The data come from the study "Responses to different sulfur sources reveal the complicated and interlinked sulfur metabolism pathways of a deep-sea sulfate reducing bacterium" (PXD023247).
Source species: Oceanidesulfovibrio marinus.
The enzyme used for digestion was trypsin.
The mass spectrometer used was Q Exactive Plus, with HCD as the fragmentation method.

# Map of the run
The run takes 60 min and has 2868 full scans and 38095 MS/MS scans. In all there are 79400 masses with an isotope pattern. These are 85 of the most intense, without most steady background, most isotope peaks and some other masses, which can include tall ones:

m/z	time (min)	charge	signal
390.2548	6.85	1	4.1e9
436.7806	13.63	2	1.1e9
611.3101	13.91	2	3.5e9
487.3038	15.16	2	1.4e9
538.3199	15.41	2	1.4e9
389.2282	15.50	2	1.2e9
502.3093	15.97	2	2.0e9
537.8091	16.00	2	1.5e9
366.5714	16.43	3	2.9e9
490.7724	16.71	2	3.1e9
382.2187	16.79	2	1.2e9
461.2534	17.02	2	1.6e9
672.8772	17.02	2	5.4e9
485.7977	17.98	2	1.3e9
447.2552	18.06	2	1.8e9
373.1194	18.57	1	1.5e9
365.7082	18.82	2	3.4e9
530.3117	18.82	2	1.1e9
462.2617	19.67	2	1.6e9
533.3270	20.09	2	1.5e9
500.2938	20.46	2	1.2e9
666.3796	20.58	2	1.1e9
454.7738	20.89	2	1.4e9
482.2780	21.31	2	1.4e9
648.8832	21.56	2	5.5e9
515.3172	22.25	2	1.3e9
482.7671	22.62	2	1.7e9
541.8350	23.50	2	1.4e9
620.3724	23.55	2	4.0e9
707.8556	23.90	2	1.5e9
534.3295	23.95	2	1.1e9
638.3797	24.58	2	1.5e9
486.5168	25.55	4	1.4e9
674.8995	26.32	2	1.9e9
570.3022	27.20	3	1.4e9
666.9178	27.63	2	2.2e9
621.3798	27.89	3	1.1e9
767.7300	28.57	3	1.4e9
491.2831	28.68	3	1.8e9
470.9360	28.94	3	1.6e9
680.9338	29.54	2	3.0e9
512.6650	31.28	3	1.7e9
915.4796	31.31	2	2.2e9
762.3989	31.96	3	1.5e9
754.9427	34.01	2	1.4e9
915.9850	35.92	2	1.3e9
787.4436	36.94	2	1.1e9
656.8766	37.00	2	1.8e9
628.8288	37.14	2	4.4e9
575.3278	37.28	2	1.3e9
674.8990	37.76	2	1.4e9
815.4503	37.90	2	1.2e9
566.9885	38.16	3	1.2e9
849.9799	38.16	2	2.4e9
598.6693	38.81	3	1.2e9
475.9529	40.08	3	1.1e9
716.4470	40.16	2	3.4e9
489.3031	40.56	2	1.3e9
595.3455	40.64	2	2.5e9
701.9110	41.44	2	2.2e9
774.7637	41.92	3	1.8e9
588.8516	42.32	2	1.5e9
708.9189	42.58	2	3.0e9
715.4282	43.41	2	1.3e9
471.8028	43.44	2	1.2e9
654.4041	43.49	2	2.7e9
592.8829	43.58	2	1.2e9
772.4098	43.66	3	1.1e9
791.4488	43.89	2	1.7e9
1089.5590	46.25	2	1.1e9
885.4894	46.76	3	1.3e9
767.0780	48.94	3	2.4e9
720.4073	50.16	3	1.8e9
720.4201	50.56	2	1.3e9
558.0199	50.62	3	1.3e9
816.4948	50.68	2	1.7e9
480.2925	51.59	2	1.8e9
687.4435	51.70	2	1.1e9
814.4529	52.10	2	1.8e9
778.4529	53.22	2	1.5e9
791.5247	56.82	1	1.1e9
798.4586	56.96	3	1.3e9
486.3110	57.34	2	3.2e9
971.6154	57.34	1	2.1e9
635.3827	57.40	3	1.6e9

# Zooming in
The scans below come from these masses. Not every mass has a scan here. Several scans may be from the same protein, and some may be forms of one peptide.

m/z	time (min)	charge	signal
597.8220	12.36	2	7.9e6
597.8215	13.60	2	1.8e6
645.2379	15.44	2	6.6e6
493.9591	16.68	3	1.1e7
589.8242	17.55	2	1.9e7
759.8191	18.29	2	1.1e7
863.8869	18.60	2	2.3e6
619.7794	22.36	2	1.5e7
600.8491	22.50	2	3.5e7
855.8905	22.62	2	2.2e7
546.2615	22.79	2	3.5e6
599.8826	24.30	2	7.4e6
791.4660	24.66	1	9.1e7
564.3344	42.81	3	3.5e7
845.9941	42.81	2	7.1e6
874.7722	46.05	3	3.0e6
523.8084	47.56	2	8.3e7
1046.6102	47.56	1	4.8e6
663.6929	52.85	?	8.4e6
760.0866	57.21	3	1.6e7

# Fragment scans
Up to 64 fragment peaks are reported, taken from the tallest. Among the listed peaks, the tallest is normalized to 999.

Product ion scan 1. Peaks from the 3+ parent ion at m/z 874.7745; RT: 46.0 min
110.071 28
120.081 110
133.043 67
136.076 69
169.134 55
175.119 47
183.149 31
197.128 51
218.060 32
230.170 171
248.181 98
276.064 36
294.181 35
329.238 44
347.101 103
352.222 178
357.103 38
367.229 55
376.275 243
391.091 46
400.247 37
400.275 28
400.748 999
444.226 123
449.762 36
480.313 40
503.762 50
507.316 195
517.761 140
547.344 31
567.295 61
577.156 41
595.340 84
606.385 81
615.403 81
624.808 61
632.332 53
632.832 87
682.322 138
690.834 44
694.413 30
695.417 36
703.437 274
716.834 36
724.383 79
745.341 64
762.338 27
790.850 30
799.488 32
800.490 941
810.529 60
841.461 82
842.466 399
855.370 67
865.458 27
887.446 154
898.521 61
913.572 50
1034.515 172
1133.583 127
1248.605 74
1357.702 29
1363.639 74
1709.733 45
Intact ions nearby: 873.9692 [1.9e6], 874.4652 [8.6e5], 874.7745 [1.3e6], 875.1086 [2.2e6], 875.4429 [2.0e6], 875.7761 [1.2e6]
Candidate sequences:
  (+229.16)-HIDEYFVDDC(+57.02)GELPPVMK(+229.16)	99%
Source protein: L-glutamate gamma-semialdehyde dehydrogenase (pruA, A0A6P1ZER8)
Annotated peaks:
y(5)++	400.748
y(5)+	800.490
y(4)+	703.437
y(1)+	376.275
y(2)+	507.316
y(4)++	352.222
b(6)+	1034.515
intact tag	230.170
b(5)+	887.446
b(6)++	517.761
b(9)++	682.322
b(7)+	1133.583
b(5)++	444.226
immonium F	120.081
int. C(+57.02)GE	347.101
b(3)+	595.340
y(3)+	606.385
b(4)+	724.383
b(8)+	1248.605
b(9)+	1363.639
immonium Y	136.076
immonium C(cam)	133.043
b(12)++	855.370
b(8)++	624.808
b(7)++	567.295
int. PV-CO	169.134
b(1)+	367.229
int. PV	197.128
y(6)+	913.572
int. DDC(+57.02)	391.091
b(12)+	1709.733
b(2)+	480.313
int. DC(+57.02)	276.064
int. PPV	294.181
int. C(+57.02)G	218.060
b(11)++	790.850
immonium H	110.071
b(10)++	762.338

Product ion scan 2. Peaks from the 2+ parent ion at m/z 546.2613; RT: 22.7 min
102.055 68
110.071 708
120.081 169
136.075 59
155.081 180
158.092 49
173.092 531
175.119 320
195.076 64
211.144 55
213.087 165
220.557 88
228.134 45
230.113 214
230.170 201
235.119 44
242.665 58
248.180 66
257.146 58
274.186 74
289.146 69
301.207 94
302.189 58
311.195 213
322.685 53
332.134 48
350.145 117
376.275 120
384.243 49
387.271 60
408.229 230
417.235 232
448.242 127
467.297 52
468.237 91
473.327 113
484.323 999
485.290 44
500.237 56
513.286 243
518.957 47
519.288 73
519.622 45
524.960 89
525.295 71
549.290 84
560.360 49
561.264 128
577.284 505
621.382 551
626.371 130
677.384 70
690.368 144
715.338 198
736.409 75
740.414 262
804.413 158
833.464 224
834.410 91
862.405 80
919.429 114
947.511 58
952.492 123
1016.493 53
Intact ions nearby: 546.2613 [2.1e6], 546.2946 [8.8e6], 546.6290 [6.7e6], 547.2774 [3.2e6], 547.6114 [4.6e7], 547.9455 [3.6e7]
Candidate sequences:
  (+229.16)-GC(+57.02)GGPGFGPG	99%
Source protein: Periplasmic heavy metal sensor (E8L03_14765, A0ABX6NHL0)
Annotated peaks:
y(2)+	173.092
y(3)+	230.113
intact tag	230.170
b(6)+	715.338
y(2)-H2O+	155.081
immonium F	120.081
b(4)+	561.264
b(8)+	919.429
a(7)+	834.410
b(7)+	862.405

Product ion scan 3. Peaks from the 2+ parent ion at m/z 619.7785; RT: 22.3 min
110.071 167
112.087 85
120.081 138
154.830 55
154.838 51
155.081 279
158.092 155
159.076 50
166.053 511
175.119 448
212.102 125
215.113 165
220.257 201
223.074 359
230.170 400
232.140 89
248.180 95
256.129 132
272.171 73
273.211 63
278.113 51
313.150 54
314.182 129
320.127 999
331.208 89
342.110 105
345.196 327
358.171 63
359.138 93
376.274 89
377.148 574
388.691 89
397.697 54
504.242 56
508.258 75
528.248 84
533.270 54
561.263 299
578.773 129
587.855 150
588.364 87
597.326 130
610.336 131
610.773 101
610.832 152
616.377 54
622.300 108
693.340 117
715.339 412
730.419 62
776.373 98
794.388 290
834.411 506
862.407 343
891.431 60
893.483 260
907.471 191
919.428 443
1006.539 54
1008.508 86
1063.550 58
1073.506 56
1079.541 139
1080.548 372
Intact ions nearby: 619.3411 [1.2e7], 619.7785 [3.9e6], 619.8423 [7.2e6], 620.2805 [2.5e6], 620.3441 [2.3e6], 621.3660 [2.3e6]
Compared with scan 2, this peptide measures about 147.03 Da heavier. Shared peaks include scan 2's b(4)+, b(6)+, b(7)+ and b(8)+. Shifted by that mass: that scan's y(2)+ to 320.127 (y(3)+ here), y(3)+ to 377.148 (y(4)+ here).
Candidate sequences:
  (+229.16)-GC(+57.02)GGPGFGPGM(+15.99)	99%
Source protein: Periplasmic heavy metal sensor (E8L03_14765, A0ABX6NHL0)
Annotated peaks:
y(3)+	320.127
y(4)+	377.148
y(1)+	166.053
a(7)+	834.411
b(8)+	919.428
b(6)+	715.339
intact tag	230.170
y(2)+	223.074
b(7)+	862.407
b(4)+	561.263
immonium F	120.081
y(3)-CH4SO+	256.129
int. GGP	212.102
prec-H2O++	610.773
y(4)-H2O+	359.138
a(8)+	891.431
b(3)+	504.242
b(10)+	1073.506
a(4)+	533.270
y(4)-CH4SO+	313.150
y(2)-CH4SO+	159.076

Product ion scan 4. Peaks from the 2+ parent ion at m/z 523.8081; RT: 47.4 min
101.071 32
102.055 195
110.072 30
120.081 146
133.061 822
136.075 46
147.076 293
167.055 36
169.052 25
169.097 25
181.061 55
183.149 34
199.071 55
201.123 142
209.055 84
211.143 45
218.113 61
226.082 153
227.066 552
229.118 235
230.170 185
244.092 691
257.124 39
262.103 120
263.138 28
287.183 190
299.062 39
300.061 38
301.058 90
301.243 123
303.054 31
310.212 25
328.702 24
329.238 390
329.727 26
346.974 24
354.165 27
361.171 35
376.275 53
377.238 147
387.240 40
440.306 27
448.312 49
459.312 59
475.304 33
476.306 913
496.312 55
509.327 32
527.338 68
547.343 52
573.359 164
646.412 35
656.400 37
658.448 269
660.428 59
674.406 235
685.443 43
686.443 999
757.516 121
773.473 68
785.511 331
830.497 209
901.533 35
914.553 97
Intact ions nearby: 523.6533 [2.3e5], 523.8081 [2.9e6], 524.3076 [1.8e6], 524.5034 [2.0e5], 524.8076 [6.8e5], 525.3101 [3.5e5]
Candidate sequences:
  (+229.16)-VFPIVEN	98%
Source protein: Peptidyl-prolyl cis-trans isomerase (DQK91_18360, A0A6P1ZF70)
Annotated peaks:
b(4)+	686.443
b(2)+	476.306
y(1)+	133.061
y(2)-H2O+	244.092
b(1)+	329.238
b(5)+	785.511
a(4)+	658.448
int. VE	229.118
immonium E	102.055
intact tag	230.170
b(3)+	573.359
immonium F	120.081
int. VE-CO	201.123
a(1)+	301.243
a(5)+	757.516
y(2)+	262.103
b(6)+	914.553
a(2)+	448.312
int. PI	211.143
y(3)+	361.171
int. PI-CO	183.149
int. PIV	310.212

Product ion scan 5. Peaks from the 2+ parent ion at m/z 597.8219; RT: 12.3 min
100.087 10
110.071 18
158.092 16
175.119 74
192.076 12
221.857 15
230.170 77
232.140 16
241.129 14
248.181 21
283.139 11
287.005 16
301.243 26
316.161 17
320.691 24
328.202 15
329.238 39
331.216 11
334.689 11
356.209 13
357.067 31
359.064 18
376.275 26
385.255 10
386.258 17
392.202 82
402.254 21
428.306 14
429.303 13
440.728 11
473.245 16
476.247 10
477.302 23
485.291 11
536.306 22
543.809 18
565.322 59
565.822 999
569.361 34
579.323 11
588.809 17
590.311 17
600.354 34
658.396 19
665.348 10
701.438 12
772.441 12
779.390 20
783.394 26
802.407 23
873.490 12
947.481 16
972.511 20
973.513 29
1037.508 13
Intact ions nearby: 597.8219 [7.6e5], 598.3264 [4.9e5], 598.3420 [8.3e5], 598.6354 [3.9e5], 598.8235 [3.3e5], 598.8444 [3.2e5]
Candidate sequences:
  (+229.16)-VVTENTM(+15.99)R	90%
Source protein: L-glutamate gamma-semialdehyde dehydrogenase (pruA, A0A6P1ZER8)
Annotated peaks:
prec-CH4SO++	565.822
intact tag	230.170
y(1)+	175.119
b(1)+	329.238
a(1)+	301.243
y(7)-CH4SO+	802.407
b(4)+	658.396
prec-H2O++	588.809
y(4)-CH4SO+	473.245
y(1)-NH3+	158.092
b(2)+	428.306
b(5)+	772.441
b(6)+	873.490

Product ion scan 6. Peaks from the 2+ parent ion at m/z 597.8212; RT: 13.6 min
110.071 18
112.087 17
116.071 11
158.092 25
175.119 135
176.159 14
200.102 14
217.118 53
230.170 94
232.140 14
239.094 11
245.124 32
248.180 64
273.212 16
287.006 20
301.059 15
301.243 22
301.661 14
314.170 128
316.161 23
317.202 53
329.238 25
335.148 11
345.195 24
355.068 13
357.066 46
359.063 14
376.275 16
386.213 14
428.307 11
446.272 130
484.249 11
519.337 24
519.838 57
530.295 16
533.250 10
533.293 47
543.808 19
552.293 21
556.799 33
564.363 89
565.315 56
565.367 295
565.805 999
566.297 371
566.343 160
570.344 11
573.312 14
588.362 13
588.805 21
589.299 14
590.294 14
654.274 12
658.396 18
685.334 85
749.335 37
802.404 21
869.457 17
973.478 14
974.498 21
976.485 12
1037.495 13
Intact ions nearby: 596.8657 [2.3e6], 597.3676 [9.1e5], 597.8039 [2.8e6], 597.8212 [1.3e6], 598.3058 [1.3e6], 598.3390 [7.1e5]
Same precursor as scan 5. Recurring here: scan 5's b(1)+, b(2)+, b(4)+ and y(1)+.
Candidate sequences:
  (+229.16)-VVTENTM(+15.99)R	90%
Source protein: L-glutamate gamma-semialdehyde dehydrogenase (pruA, A0A6P1ZER8)
Annotated peaks:
y(1)+	175.119
intact tag	230.170
y(6)-H2O+	749.335
y(1)-NH3+	158.092
b(1)+	329.238
a(1)+	301.243
y(7)-CH4SO+	802.404
prec-H2O++	588.805
b(4)+	658.396
immonium R-NH3	112.087
prec-NH3++	589.299
b(2)+	428.307

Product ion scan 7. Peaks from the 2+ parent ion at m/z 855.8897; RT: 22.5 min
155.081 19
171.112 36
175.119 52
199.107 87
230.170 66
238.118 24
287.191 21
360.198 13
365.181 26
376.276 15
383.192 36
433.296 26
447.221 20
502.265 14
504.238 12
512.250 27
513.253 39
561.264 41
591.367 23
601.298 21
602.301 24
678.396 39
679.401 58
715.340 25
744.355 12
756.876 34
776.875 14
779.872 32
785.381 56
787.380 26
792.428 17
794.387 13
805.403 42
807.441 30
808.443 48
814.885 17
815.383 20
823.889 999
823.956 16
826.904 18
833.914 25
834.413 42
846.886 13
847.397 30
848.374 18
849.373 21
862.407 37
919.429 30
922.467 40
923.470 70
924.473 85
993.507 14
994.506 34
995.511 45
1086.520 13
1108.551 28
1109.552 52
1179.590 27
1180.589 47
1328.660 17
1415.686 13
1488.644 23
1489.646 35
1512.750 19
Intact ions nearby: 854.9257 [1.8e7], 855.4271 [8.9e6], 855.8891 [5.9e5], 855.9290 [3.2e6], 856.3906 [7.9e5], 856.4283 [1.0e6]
Candidate sequences:
  (+229.16)-GC(+57.02)GGPGFGPGMM(+15.99)GQR	50%
  (+229.16)-GC(+57.02)GGPGFGPGM(+15.99)MGQR	40%
Source protein: Periplasmic heavy metal sensor (E8L03_14765, A0ABX6NHL0)
Annotated peaks for the leading candidate:
prec-CH4SO++	823.889
intact tag	230.170
y(1)+	175.119
a(7)+	834.413
b(4)+	561.264
b(7)+	862.407
b(8)+	919.429
b(6)+	715.340
b(1)+	287.191
y(8)+	849.373
b(2)+	447.221
y(3)+	360.198
y(11)-CH4SO+	1086.520
prec-H2O++	846.886
b(3)+	504.238

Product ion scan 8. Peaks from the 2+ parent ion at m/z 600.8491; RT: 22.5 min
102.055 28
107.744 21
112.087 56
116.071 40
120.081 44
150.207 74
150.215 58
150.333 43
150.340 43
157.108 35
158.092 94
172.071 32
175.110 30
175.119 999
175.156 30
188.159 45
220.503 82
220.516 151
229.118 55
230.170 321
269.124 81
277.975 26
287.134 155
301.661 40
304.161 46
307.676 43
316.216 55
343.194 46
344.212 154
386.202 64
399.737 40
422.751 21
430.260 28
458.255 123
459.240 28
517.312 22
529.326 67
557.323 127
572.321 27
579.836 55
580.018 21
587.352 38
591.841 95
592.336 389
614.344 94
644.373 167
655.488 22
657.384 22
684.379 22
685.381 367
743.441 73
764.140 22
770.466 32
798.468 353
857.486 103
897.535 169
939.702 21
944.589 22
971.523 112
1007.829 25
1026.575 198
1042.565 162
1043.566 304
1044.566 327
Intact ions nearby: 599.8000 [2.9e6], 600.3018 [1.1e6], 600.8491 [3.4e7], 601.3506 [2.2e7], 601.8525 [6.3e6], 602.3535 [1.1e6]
Candidate sequences:
  (+229.16)-NNVGALVER	99%
Source protein: L-glutamate gamma-semialdehyde dehydrogenase (pruA, A0A6P1ZER8)
Annotated peaks:
y(1)+	175.119
prec-NH3++	592.336
b(5)+	685.381
b(6)+	798.468
intact tag	230.170
b(8)+	1026.575
b(7)+	897.535
y(6)+	644.373
y(2)-NH3+	287.134
b(1)+	344.212
b(3)+	557.323
b(2)+	458.255
y(8)+	857.486
prec-H2O++	591.841
b(4)+	614.344
y(1)-NH3+	158.092
y(7)+	743.441
a(3)+	529.326
y(3)-NH3+	386.202
immonium R-NH3	112.087
int. VE	229.118
a(1)+	316.216
y(2)+	304.161
y(5)+	587.352
y(1)-H2O+	157.108
a(6)+	770.466
a(2)+	430.260
immonium E	102.055
a(5)+	657.384

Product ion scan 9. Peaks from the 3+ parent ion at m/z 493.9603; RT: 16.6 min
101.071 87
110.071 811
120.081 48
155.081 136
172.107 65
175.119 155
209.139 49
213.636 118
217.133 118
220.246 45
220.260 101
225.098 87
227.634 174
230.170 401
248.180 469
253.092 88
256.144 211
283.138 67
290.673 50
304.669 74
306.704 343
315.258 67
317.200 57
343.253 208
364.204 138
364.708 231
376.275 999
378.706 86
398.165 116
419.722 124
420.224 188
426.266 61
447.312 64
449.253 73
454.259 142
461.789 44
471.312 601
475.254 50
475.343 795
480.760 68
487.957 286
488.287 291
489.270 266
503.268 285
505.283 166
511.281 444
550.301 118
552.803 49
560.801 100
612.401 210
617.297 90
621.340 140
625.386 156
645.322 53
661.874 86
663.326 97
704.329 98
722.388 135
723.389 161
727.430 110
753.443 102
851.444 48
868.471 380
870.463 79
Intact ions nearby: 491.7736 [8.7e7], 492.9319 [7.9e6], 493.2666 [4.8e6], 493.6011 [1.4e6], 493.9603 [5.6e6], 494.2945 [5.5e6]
Candidate sequences:
  (+229.16)-IQPGQDHVK(+229.16)	99%
Source protein: L-glutamate gamma-semialdehyde dehydrogenase (pruA, A0A6P1ZER8)
Annotated peaks:
y(1)+	376.275
immonium H	110.071
y(2)+	475.343
b(2)+	471.312
intact tag	230.170
b(6)+	868.471
y(3)++	306.704
prec-NH3+++	488.287
prec-H2O+++	487.957
b(7)++	503.268
y(3)+	612.401
b(1)+	343.253
y(7)++	505.283
b(4)+	625.386
int. PG	155.081
int. PGQD	398.165
y(4)+	727.430
b(5)+	753.443
y(8)-NH3++	560.801
int. DH	253.092
int. DH-CO	225.098
immonium Q	101.071
a(1)+	315.258
int. QPG	283.138
b(8)++	552.803
b(6)-NH3+	851.444

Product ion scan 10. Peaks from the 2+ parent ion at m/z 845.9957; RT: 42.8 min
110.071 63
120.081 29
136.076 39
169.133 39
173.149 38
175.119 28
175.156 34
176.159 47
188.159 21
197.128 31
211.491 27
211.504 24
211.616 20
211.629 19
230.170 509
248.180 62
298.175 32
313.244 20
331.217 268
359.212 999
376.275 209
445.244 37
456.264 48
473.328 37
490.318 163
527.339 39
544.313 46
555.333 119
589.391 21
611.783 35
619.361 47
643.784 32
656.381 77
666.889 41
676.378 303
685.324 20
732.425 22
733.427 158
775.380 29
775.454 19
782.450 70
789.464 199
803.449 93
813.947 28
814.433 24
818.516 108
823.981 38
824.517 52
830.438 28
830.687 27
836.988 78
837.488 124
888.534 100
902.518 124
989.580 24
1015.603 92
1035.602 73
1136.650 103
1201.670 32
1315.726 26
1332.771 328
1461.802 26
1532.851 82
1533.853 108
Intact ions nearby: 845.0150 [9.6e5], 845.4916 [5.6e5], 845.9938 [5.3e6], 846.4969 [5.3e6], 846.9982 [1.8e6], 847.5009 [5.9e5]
Candidate sequences:
  (+229.16)-EPVTFVIGENK(+229.16)	99%
Source protein: Peptidyl-prolyl cis-trans isomerase (DQK91_18360, A0A6P1ZF70)
Annotated peaks:
b(1)+	359.212
intact tag	230.170
y(10)+	1332.771
y(4)+	676.378
a(1)+	331.217
y(1)+	376.275
y(5)+	789.464
y(2)+	490.318
b(6)+	902.518
prec-H2O++ M+1	837.488
b(3)+	555.333
y(8)+	1136.650
y(6)+	888.534
b(5)+	803.449
b(7)+	1015.603
prec-H2O++	836.988
b(4)+	656.381
y(7)+	1035.602
b(2)+	456.264
y(3)+	619.361
int. PVTFV	544.313
y(10)++	666.889
int. PV-CO	169.133
a(3)+	527.339
int. PVTF	445.244
int. PVT	298.175
b(9)+	1201.670
int. PV	197.128
immonium F	120.081
a(5)+	775.454

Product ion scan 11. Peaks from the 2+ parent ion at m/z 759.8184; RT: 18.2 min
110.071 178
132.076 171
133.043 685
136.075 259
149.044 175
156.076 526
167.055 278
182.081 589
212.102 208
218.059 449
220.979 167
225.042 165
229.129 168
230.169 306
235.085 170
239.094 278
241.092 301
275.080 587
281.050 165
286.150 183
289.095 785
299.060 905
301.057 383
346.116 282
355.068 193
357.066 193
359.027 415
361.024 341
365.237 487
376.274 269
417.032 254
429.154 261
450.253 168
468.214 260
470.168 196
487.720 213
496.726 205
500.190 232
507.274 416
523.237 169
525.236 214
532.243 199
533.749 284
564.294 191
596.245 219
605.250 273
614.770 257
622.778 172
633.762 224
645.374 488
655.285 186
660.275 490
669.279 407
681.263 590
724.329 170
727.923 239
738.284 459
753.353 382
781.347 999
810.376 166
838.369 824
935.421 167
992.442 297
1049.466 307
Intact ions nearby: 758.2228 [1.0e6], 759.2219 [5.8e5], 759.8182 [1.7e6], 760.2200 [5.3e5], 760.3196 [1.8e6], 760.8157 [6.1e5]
Candidate sequences:
  (+229.16)-GGC(+57.02)GGYGPGGC(+57.02)GAY	90%
Source protein: Periplasmic heavy metal sensor (E8L03_14765, A0ABX6NHL0)
Annotated peaks:
b(6)+	781.347
b(7)+	838.369
int. C(+57.02)GA	289.095
immonium C(cam)	133.043
y(7)+	681.263
y(1)+	182.081
int. GC(+57.02)G	275.080
y(8)+	738.284
a(6)+	753.353
b(10)+	1049.466
intact tag	230.169
b(9)+	992.442
int. GC(+57.02)GA	346.116
int. PGGC(+57.02)G	429.154
immonium Y	136.075
int. PGGC(+57.02)GA	500.190
int. GPG	212.102
y(4)+	470.168
b(8)+	935.421
a(7)+	810.376

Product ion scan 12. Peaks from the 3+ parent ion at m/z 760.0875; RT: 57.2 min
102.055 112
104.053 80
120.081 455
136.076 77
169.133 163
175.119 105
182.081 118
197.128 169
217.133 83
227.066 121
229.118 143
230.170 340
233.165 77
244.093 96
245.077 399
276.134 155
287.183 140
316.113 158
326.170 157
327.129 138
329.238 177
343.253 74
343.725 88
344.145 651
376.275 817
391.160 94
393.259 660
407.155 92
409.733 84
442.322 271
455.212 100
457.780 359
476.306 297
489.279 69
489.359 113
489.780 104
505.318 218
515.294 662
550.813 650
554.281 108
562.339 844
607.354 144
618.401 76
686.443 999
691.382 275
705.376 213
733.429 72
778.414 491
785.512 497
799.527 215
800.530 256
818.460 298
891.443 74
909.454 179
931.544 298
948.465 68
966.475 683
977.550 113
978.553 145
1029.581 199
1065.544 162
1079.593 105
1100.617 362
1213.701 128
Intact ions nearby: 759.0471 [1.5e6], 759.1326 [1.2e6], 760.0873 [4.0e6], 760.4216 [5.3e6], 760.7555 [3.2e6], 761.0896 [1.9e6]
Compared with scan 4, this peptide measures about 1231.64 Da heavier. The peaks in common include that scan's b(1)+, b(2)+, b(4)+ and b(5)+.
Candidate sequences:
  (+229.16)-VFPIVEN(+0.98)ALVGMSEGEK(+229.16)	99%
Source protein: Peptidyl-prolyl cis-trans isomerase (DQK91_18360, A0A6P1ZF70)
Annotated peaks:
b(4)+	686.443
y(3)+	562.339
y(1)+	376.275
y(7)+	966.475
int. VEN(+0.98)	344.145
b(5)+	785.512
y(5)+	778.414
immonium F	120.081
int. EN(+0.98)	245.077
b(8)+	1100.617
intact tag	230.170
b(2)+	476.306
y(4)+	691.382
y(2)+	505.318
b(7)+	1029.581
y(6)+	909.454
b(1)+	329.238
y(8)+	1065.544
int. EN(+0.98)A	316.113
int. VE	229.118
b(9)+	1213.701
int. EN(+0.98)-H2O	227.066
immonium E	102.055
int. PIVEN(+0.98)	554.281
immonium M	104.053
y(6)-H2O+	891.443
y(7)-H2O+	948.465

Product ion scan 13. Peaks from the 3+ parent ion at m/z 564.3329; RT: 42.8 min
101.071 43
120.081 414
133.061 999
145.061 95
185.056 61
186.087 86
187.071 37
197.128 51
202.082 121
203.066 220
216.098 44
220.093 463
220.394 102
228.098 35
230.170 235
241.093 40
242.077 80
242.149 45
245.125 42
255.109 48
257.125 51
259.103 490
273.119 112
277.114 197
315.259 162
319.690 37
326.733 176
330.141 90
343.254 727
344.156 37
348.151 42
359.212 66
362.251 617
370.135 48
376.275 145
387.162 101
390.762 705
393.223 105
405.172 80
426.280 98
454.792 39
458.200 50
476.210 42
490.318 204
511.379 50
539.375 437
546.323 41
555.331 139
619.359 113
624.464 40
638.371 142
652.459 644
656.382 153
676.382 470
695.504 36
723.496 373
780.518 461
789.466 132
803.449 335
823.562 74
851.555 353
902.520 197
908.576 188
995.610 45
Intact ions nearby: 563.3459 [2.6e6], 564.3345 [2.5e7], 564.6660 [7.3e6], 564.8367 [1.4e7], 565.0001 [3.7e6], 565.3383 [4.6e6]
The same neutral mass as scan 10, in a different charge state and at about the same time. The peaks in common include that scan's b(4)+, b(5)+, b(6)+, y(1)+, y(2)+, y(3)+, y(4)+ and y(5)+.
Candidate sequences:
  (+229.16)-EPVTFVIGENK(+229.16)	99%
Source protein: Peptidyl-prolyl cis-trans isomerase (DQK91_18360, A0A6P1ZF70)
Annotated peaks:
y(4)+	676.382
immonium F	120.081
b(5)+	803.449
intact tag	230.170
y(2)+	490.318
b(6)+	902.520
b(4)+	656.382
y(1)+	376.275
b(4)-H2O+	638.371
b(3)+	555.331
y(5)+	789.466
y(3)+	619.359
b(1)+	359.212

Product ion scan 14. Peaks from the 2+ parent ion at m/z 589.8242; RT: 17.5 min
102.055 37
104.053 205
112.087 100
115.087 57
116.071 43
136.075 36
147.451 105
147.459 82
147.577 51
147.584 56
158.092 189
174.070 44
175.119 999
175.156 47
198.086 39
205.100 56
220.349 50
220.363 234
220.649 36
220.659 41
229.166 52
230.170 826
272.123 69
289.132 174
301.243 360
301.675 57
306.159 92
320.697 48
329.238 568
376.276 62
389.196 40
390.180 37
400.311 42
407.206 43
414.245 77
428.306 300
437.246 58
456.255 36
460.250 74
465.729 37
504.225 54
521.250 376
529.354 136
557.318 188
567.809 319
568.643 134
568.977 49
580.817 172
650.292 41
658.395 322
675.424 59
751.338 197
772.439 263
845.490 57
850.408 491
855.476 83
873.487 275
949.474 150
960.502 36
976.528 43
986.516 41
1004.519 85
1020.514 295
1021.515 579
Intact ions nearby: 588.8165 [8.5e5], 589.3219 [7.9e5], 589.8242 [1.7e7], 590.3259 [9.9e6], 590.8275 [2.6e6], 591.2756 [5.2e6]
Against scan 6, this peptide measures about 15.99 Da lighter. The peaks in common include that scan's b(1)+, b(2)+, b(4)+ and y(1)+.
Candidate sequences:
  (+229.16)-VVTENTMR	99%
Source protein: L-glutamate gamma-semialdehyde dehydrogenase (pruA, A0A6P1ZER8)
Annotated peaks:
y(1)+	175.119
intact tag	230.170
b(1)+	329.238
y(7)+	850.408
y(4)+	521.250
a(1)+	301.243
b(4)+	658.395
b(2)+	428.306
b(6)+	873.487
b(5)+	772.439
immonium M	104.053
y(6)+	751.338
y(1)-NH3+	158.092
y(2)-NH3+	289.132
prec-H2O++	580.817
b(3)+	529.354
immonium R-NH3	112.087
y(2)+	306.159
b(7)+	1004.519
b(6)-H2O+	855.476
a(6)+	845.490
y(4)-NH3+	504.225
y(3)+	407.206
a(7)+	976.528
a(2)+	400.311
b(7)-H2O+	986.516
y(5)+	650.292
y(3)-H2O+	389.196
y(3)-NH3+	390.180
immonium E	102.055

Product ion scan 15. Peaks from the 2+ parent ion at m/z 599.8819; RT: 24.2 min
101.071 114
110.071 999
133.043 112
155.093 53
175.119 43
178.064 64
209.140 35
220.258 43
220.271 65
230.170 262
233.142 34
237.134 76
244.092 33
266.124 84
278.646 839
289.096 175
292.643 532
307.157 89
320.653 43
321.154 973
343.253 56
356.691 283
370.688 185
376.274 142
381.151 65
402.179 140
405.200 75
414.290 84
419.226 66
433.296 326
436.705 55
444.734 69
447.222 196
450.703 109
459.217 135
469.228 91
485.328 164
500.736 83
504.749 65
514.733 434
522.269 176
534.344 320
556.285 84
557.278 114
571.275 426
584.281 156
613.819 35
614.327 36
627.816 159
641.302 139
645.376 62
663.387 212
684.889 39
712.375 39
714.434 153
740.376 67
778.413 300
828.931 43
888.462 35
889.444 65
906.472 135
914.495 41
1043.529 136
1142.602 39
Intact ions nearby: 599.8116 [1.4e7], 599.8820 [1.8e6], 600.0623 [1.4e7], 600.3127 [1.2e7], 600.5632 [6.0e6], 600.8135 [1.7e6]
Candidate sequences:
  (+229.16)-LAAPPGSK(+229.16)	90%
Source protein: Ribosomal RNA small subunit methyltransferase A (rsmA, A0ABX6NEM6)
Annotated peaks:
intact tag	230.170
b(3)+	485.328
y(5)+	714.434
y(1)+	376.274
b(2)+	414.290
b(1)+	343.253
Probably co-isolated: (+229.16)-GC(+57.02)HGVC(+57.02)QLLVHQDETGK(+229.16) (4+), giving y(2)+ 433.296, b(2)+ 447.222, y(3)+ 534.344, b(3)+ 584.281, b(4)+ 641.302, y(4)+ 663.387, y(5)+ 778.413, y(6)+ 906.472, y(7)+ 1043.529, y(8)+ 1142.602

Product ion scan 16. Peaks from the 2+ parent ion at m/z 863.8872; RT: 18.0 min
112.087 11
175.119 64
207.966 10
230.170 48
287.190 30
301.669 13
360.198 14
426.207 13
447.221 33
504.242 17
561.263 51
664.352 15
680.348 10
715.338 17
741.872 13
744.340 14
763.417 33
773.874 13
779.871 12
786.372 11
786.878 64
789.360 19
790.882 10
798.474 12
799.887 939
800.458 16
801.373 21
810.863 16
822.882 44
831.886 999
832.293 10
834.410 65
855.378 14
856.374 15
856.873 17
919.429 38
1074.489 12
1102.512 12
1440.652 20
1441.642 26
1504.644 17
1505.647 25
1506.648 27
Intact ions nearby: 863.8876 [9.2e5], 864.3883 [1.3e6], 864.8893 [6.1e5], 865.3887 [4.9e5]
Relative to scan 3, this peptide measures about 488.22 Da heavier. The peaks in common include scan 3's b(3)+, b(4)+, b(6)+ and b(8)+.
Candidate sequences:
  (+229.16)-GC(+57.02)GGPGFGPGM(+15.99)M(+15.99)GQR	90%
Source protein: Periplasmic heavy metal sensor (E8L03_14765, A0ABX6NHL0)
Annotated peaks:
prec-CH4SO++	831.886
y(1)+	175.119
b(4)+	561.263
intact tag	230.170
b(8)+	919.429
b(2)+	447.221
b(1)+	287.190
b(6)+	715.338
b(3)+	504.242
y(3)+	360.198
prec-NH3++	855.378
y(7)-CH4SO+	744.340
y(11)-CH4SO+	1102.512
immonium R-NH3	112.087

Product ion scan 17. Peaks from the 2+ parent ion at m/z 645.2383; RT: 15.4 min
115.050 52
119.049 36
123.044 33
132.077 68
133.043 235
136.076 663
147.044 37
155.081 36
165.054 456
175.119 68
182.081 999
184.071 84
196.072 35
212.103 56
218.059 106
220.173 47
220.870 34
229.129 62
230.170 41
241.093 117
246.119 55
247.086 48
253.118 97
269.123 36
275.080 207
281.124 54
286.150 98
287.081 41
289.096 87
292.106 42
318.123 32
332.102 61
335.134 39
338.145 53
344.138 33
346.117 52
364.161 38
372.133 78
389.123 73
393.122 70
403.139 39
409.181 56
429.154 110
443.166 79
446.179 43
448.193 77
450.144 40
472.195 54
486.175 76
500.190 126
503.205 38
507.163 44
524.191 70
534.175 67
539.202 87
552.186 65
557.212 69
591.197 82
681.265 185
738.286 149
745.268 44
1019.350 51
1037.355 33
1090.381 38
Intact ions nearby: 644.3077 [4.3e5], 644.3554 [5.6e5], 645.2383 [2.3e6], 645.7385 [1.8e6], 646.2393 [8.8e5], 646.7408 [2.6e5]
Compared with scan 11, the neutral mass is about 229.16 Da lighter. Shared peaks include that scan's y(1)+, y(7)+ and y(8)+. Shifted by that mass: scan 11's b(6)+ to 552.186.
Candidate sequences:
  GGC(+57.02)GGYGPGGC(+57.02)GAY	99%
Source protein: Periplasmic heavy metal sensor (E8L03_14765, A0ABX6NHL0)
Annotated peaks:
y(1)+	182.081
immonium Y	136.076
immonium C(cam)	133.043
b(3)+	275.080
y(7)+	681.265
y(8)+	738.286
int. PGGC(+57.02)GA	500.190
int. PGGC(+57.02)G	429.154
int. GC(+57.02)	218.059
y(2)+	253.118
int. C(+57.02)GA	289.096
b(7)-H2O+	591.197
int. PGGC(+57.02)	372.133
b(5)+	389.123
a(6)+	524.191
b(6)-H2O+	534.175
b(6)+	552.186
b(4)+	332.102
int. GPG	212.103
int. GC(+57.02)GA	346.117
b(2)+	115.050
b(12)-H2O+	1019.350
a(3)+	247.086
b(9)-H2O+	745.268
int. GGYG	335.134
b(13)-H2O+	1090.381
int. GPGG	269.123
int. GP	155.081
b(12)+	1037.355

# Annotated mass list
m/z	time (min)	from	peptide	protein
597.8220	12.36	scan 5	(+229.16)-VVTENTM(+15.99)R	pruA
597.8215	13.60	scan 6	(+229.16)-VVTENTM(+15.99)R	pruA
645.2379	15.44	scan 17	GGC(+57.02)GGYGPGGC(+57.02)GAY	Periplasmic heavy metal sensor (A0ABX6NHL0)
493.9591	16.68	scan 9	(+229.16)-IQPGQDHVK(+229.16)	pruA
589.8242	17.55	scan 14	(+229.16)-VVTENTMR	pruA
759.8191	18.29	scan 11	(+229.16)-GGC(+57.02)GGYGPGGC(+57.02)GAY	Periplasmic heavy metal sensor (A0ABX6NHL0)
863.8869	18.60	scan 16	(+229.16)-GC(+57.02)GGPGFGPGM(+15.99)M(+15.99)GQR	Periplasmic heavy metal sensor (A0ABX6NHL0)
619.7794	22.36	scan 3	(+229.16)-GC(+57.02)GGPGFGPGM(+15.99)	Periplasmic heavy metal sensor (A0ABX6NHL0)
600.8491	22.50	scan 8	(+229.16)-NNVGALVER	pruA
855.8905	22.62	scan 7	(+229.16)-GC(+57.02)GGPGFGPGMM(+15.99)GQR (site uncertain)	Periplasmic heavy metal sensor (A0ABX6NHL0)
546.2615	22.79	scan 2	(+229.16)-GC(+57.02)GGPGFGPG	Periplasmic heavy metal sensor (A0ABX6NHL0)
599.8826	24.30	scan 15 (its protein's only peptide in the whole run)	(+229.16)-LAAPPGSK(+229.16)	rsmA (rests on one peptide)
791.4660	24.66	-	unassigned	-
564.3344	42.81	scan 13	(+229.16)-EPVTFVIGENK(+229.16)	Peptidyl-prolyl cis-trans isomerase (A0A6P1ZF70)
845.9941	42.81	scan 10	(+229.16)-EPVTFVIGENK(+229.16)	Peptidyl-prolyl cis-trans isomerase (A0A6P1ZF70)
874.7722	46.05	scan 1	(+229.16)-HIDEYFVDDC(+57.02)GELPPVMK(+229.16)	pruA
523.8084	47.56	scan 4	(+229.16)-VFPIVEN	Peptidyl-prolyl cis-trans isomerase (A0A6P1ZF70)
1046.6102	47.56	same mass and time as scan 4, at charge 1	(+229.16)-VFPIVEN	Peptidyl-prolyl cis-trans isomerase (A0A6P1ZF70)
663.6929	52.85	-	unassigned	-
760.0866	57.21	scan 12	(+229.16)-VFPIVEN(+0.98)ALVGMSEGEK(+229.16)	Peptidyl-prolyl cis-trans isomerase (A0A6P1ZF70)

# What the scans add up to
- Scans 1, 5, 6, 8, 9 and 14: 4 peptides of L-glutamate gamma-semialdehyde dehydrogenase (pruA, A0A6P1ZER8). These scans cover residues 71-88, 741-749, 945-953 and 982-989 of its 1002 residues.
- Scans 2, 3, 7, 11, 16 and 17: 4 peptides of Periplasmic heavy metal sensor (E8L03_14765, A0ABX6NHL0). These scans cover residues 131-145 and 182-195 of its 195 residues.
- Scans 4, 10, 12 and 13: 3 peptides of Peptidyl-prolyl cis-trans isomerase (DQK91_18360, A0A6P1ZF70). These scans cover residues 31-58 of its 140 residues.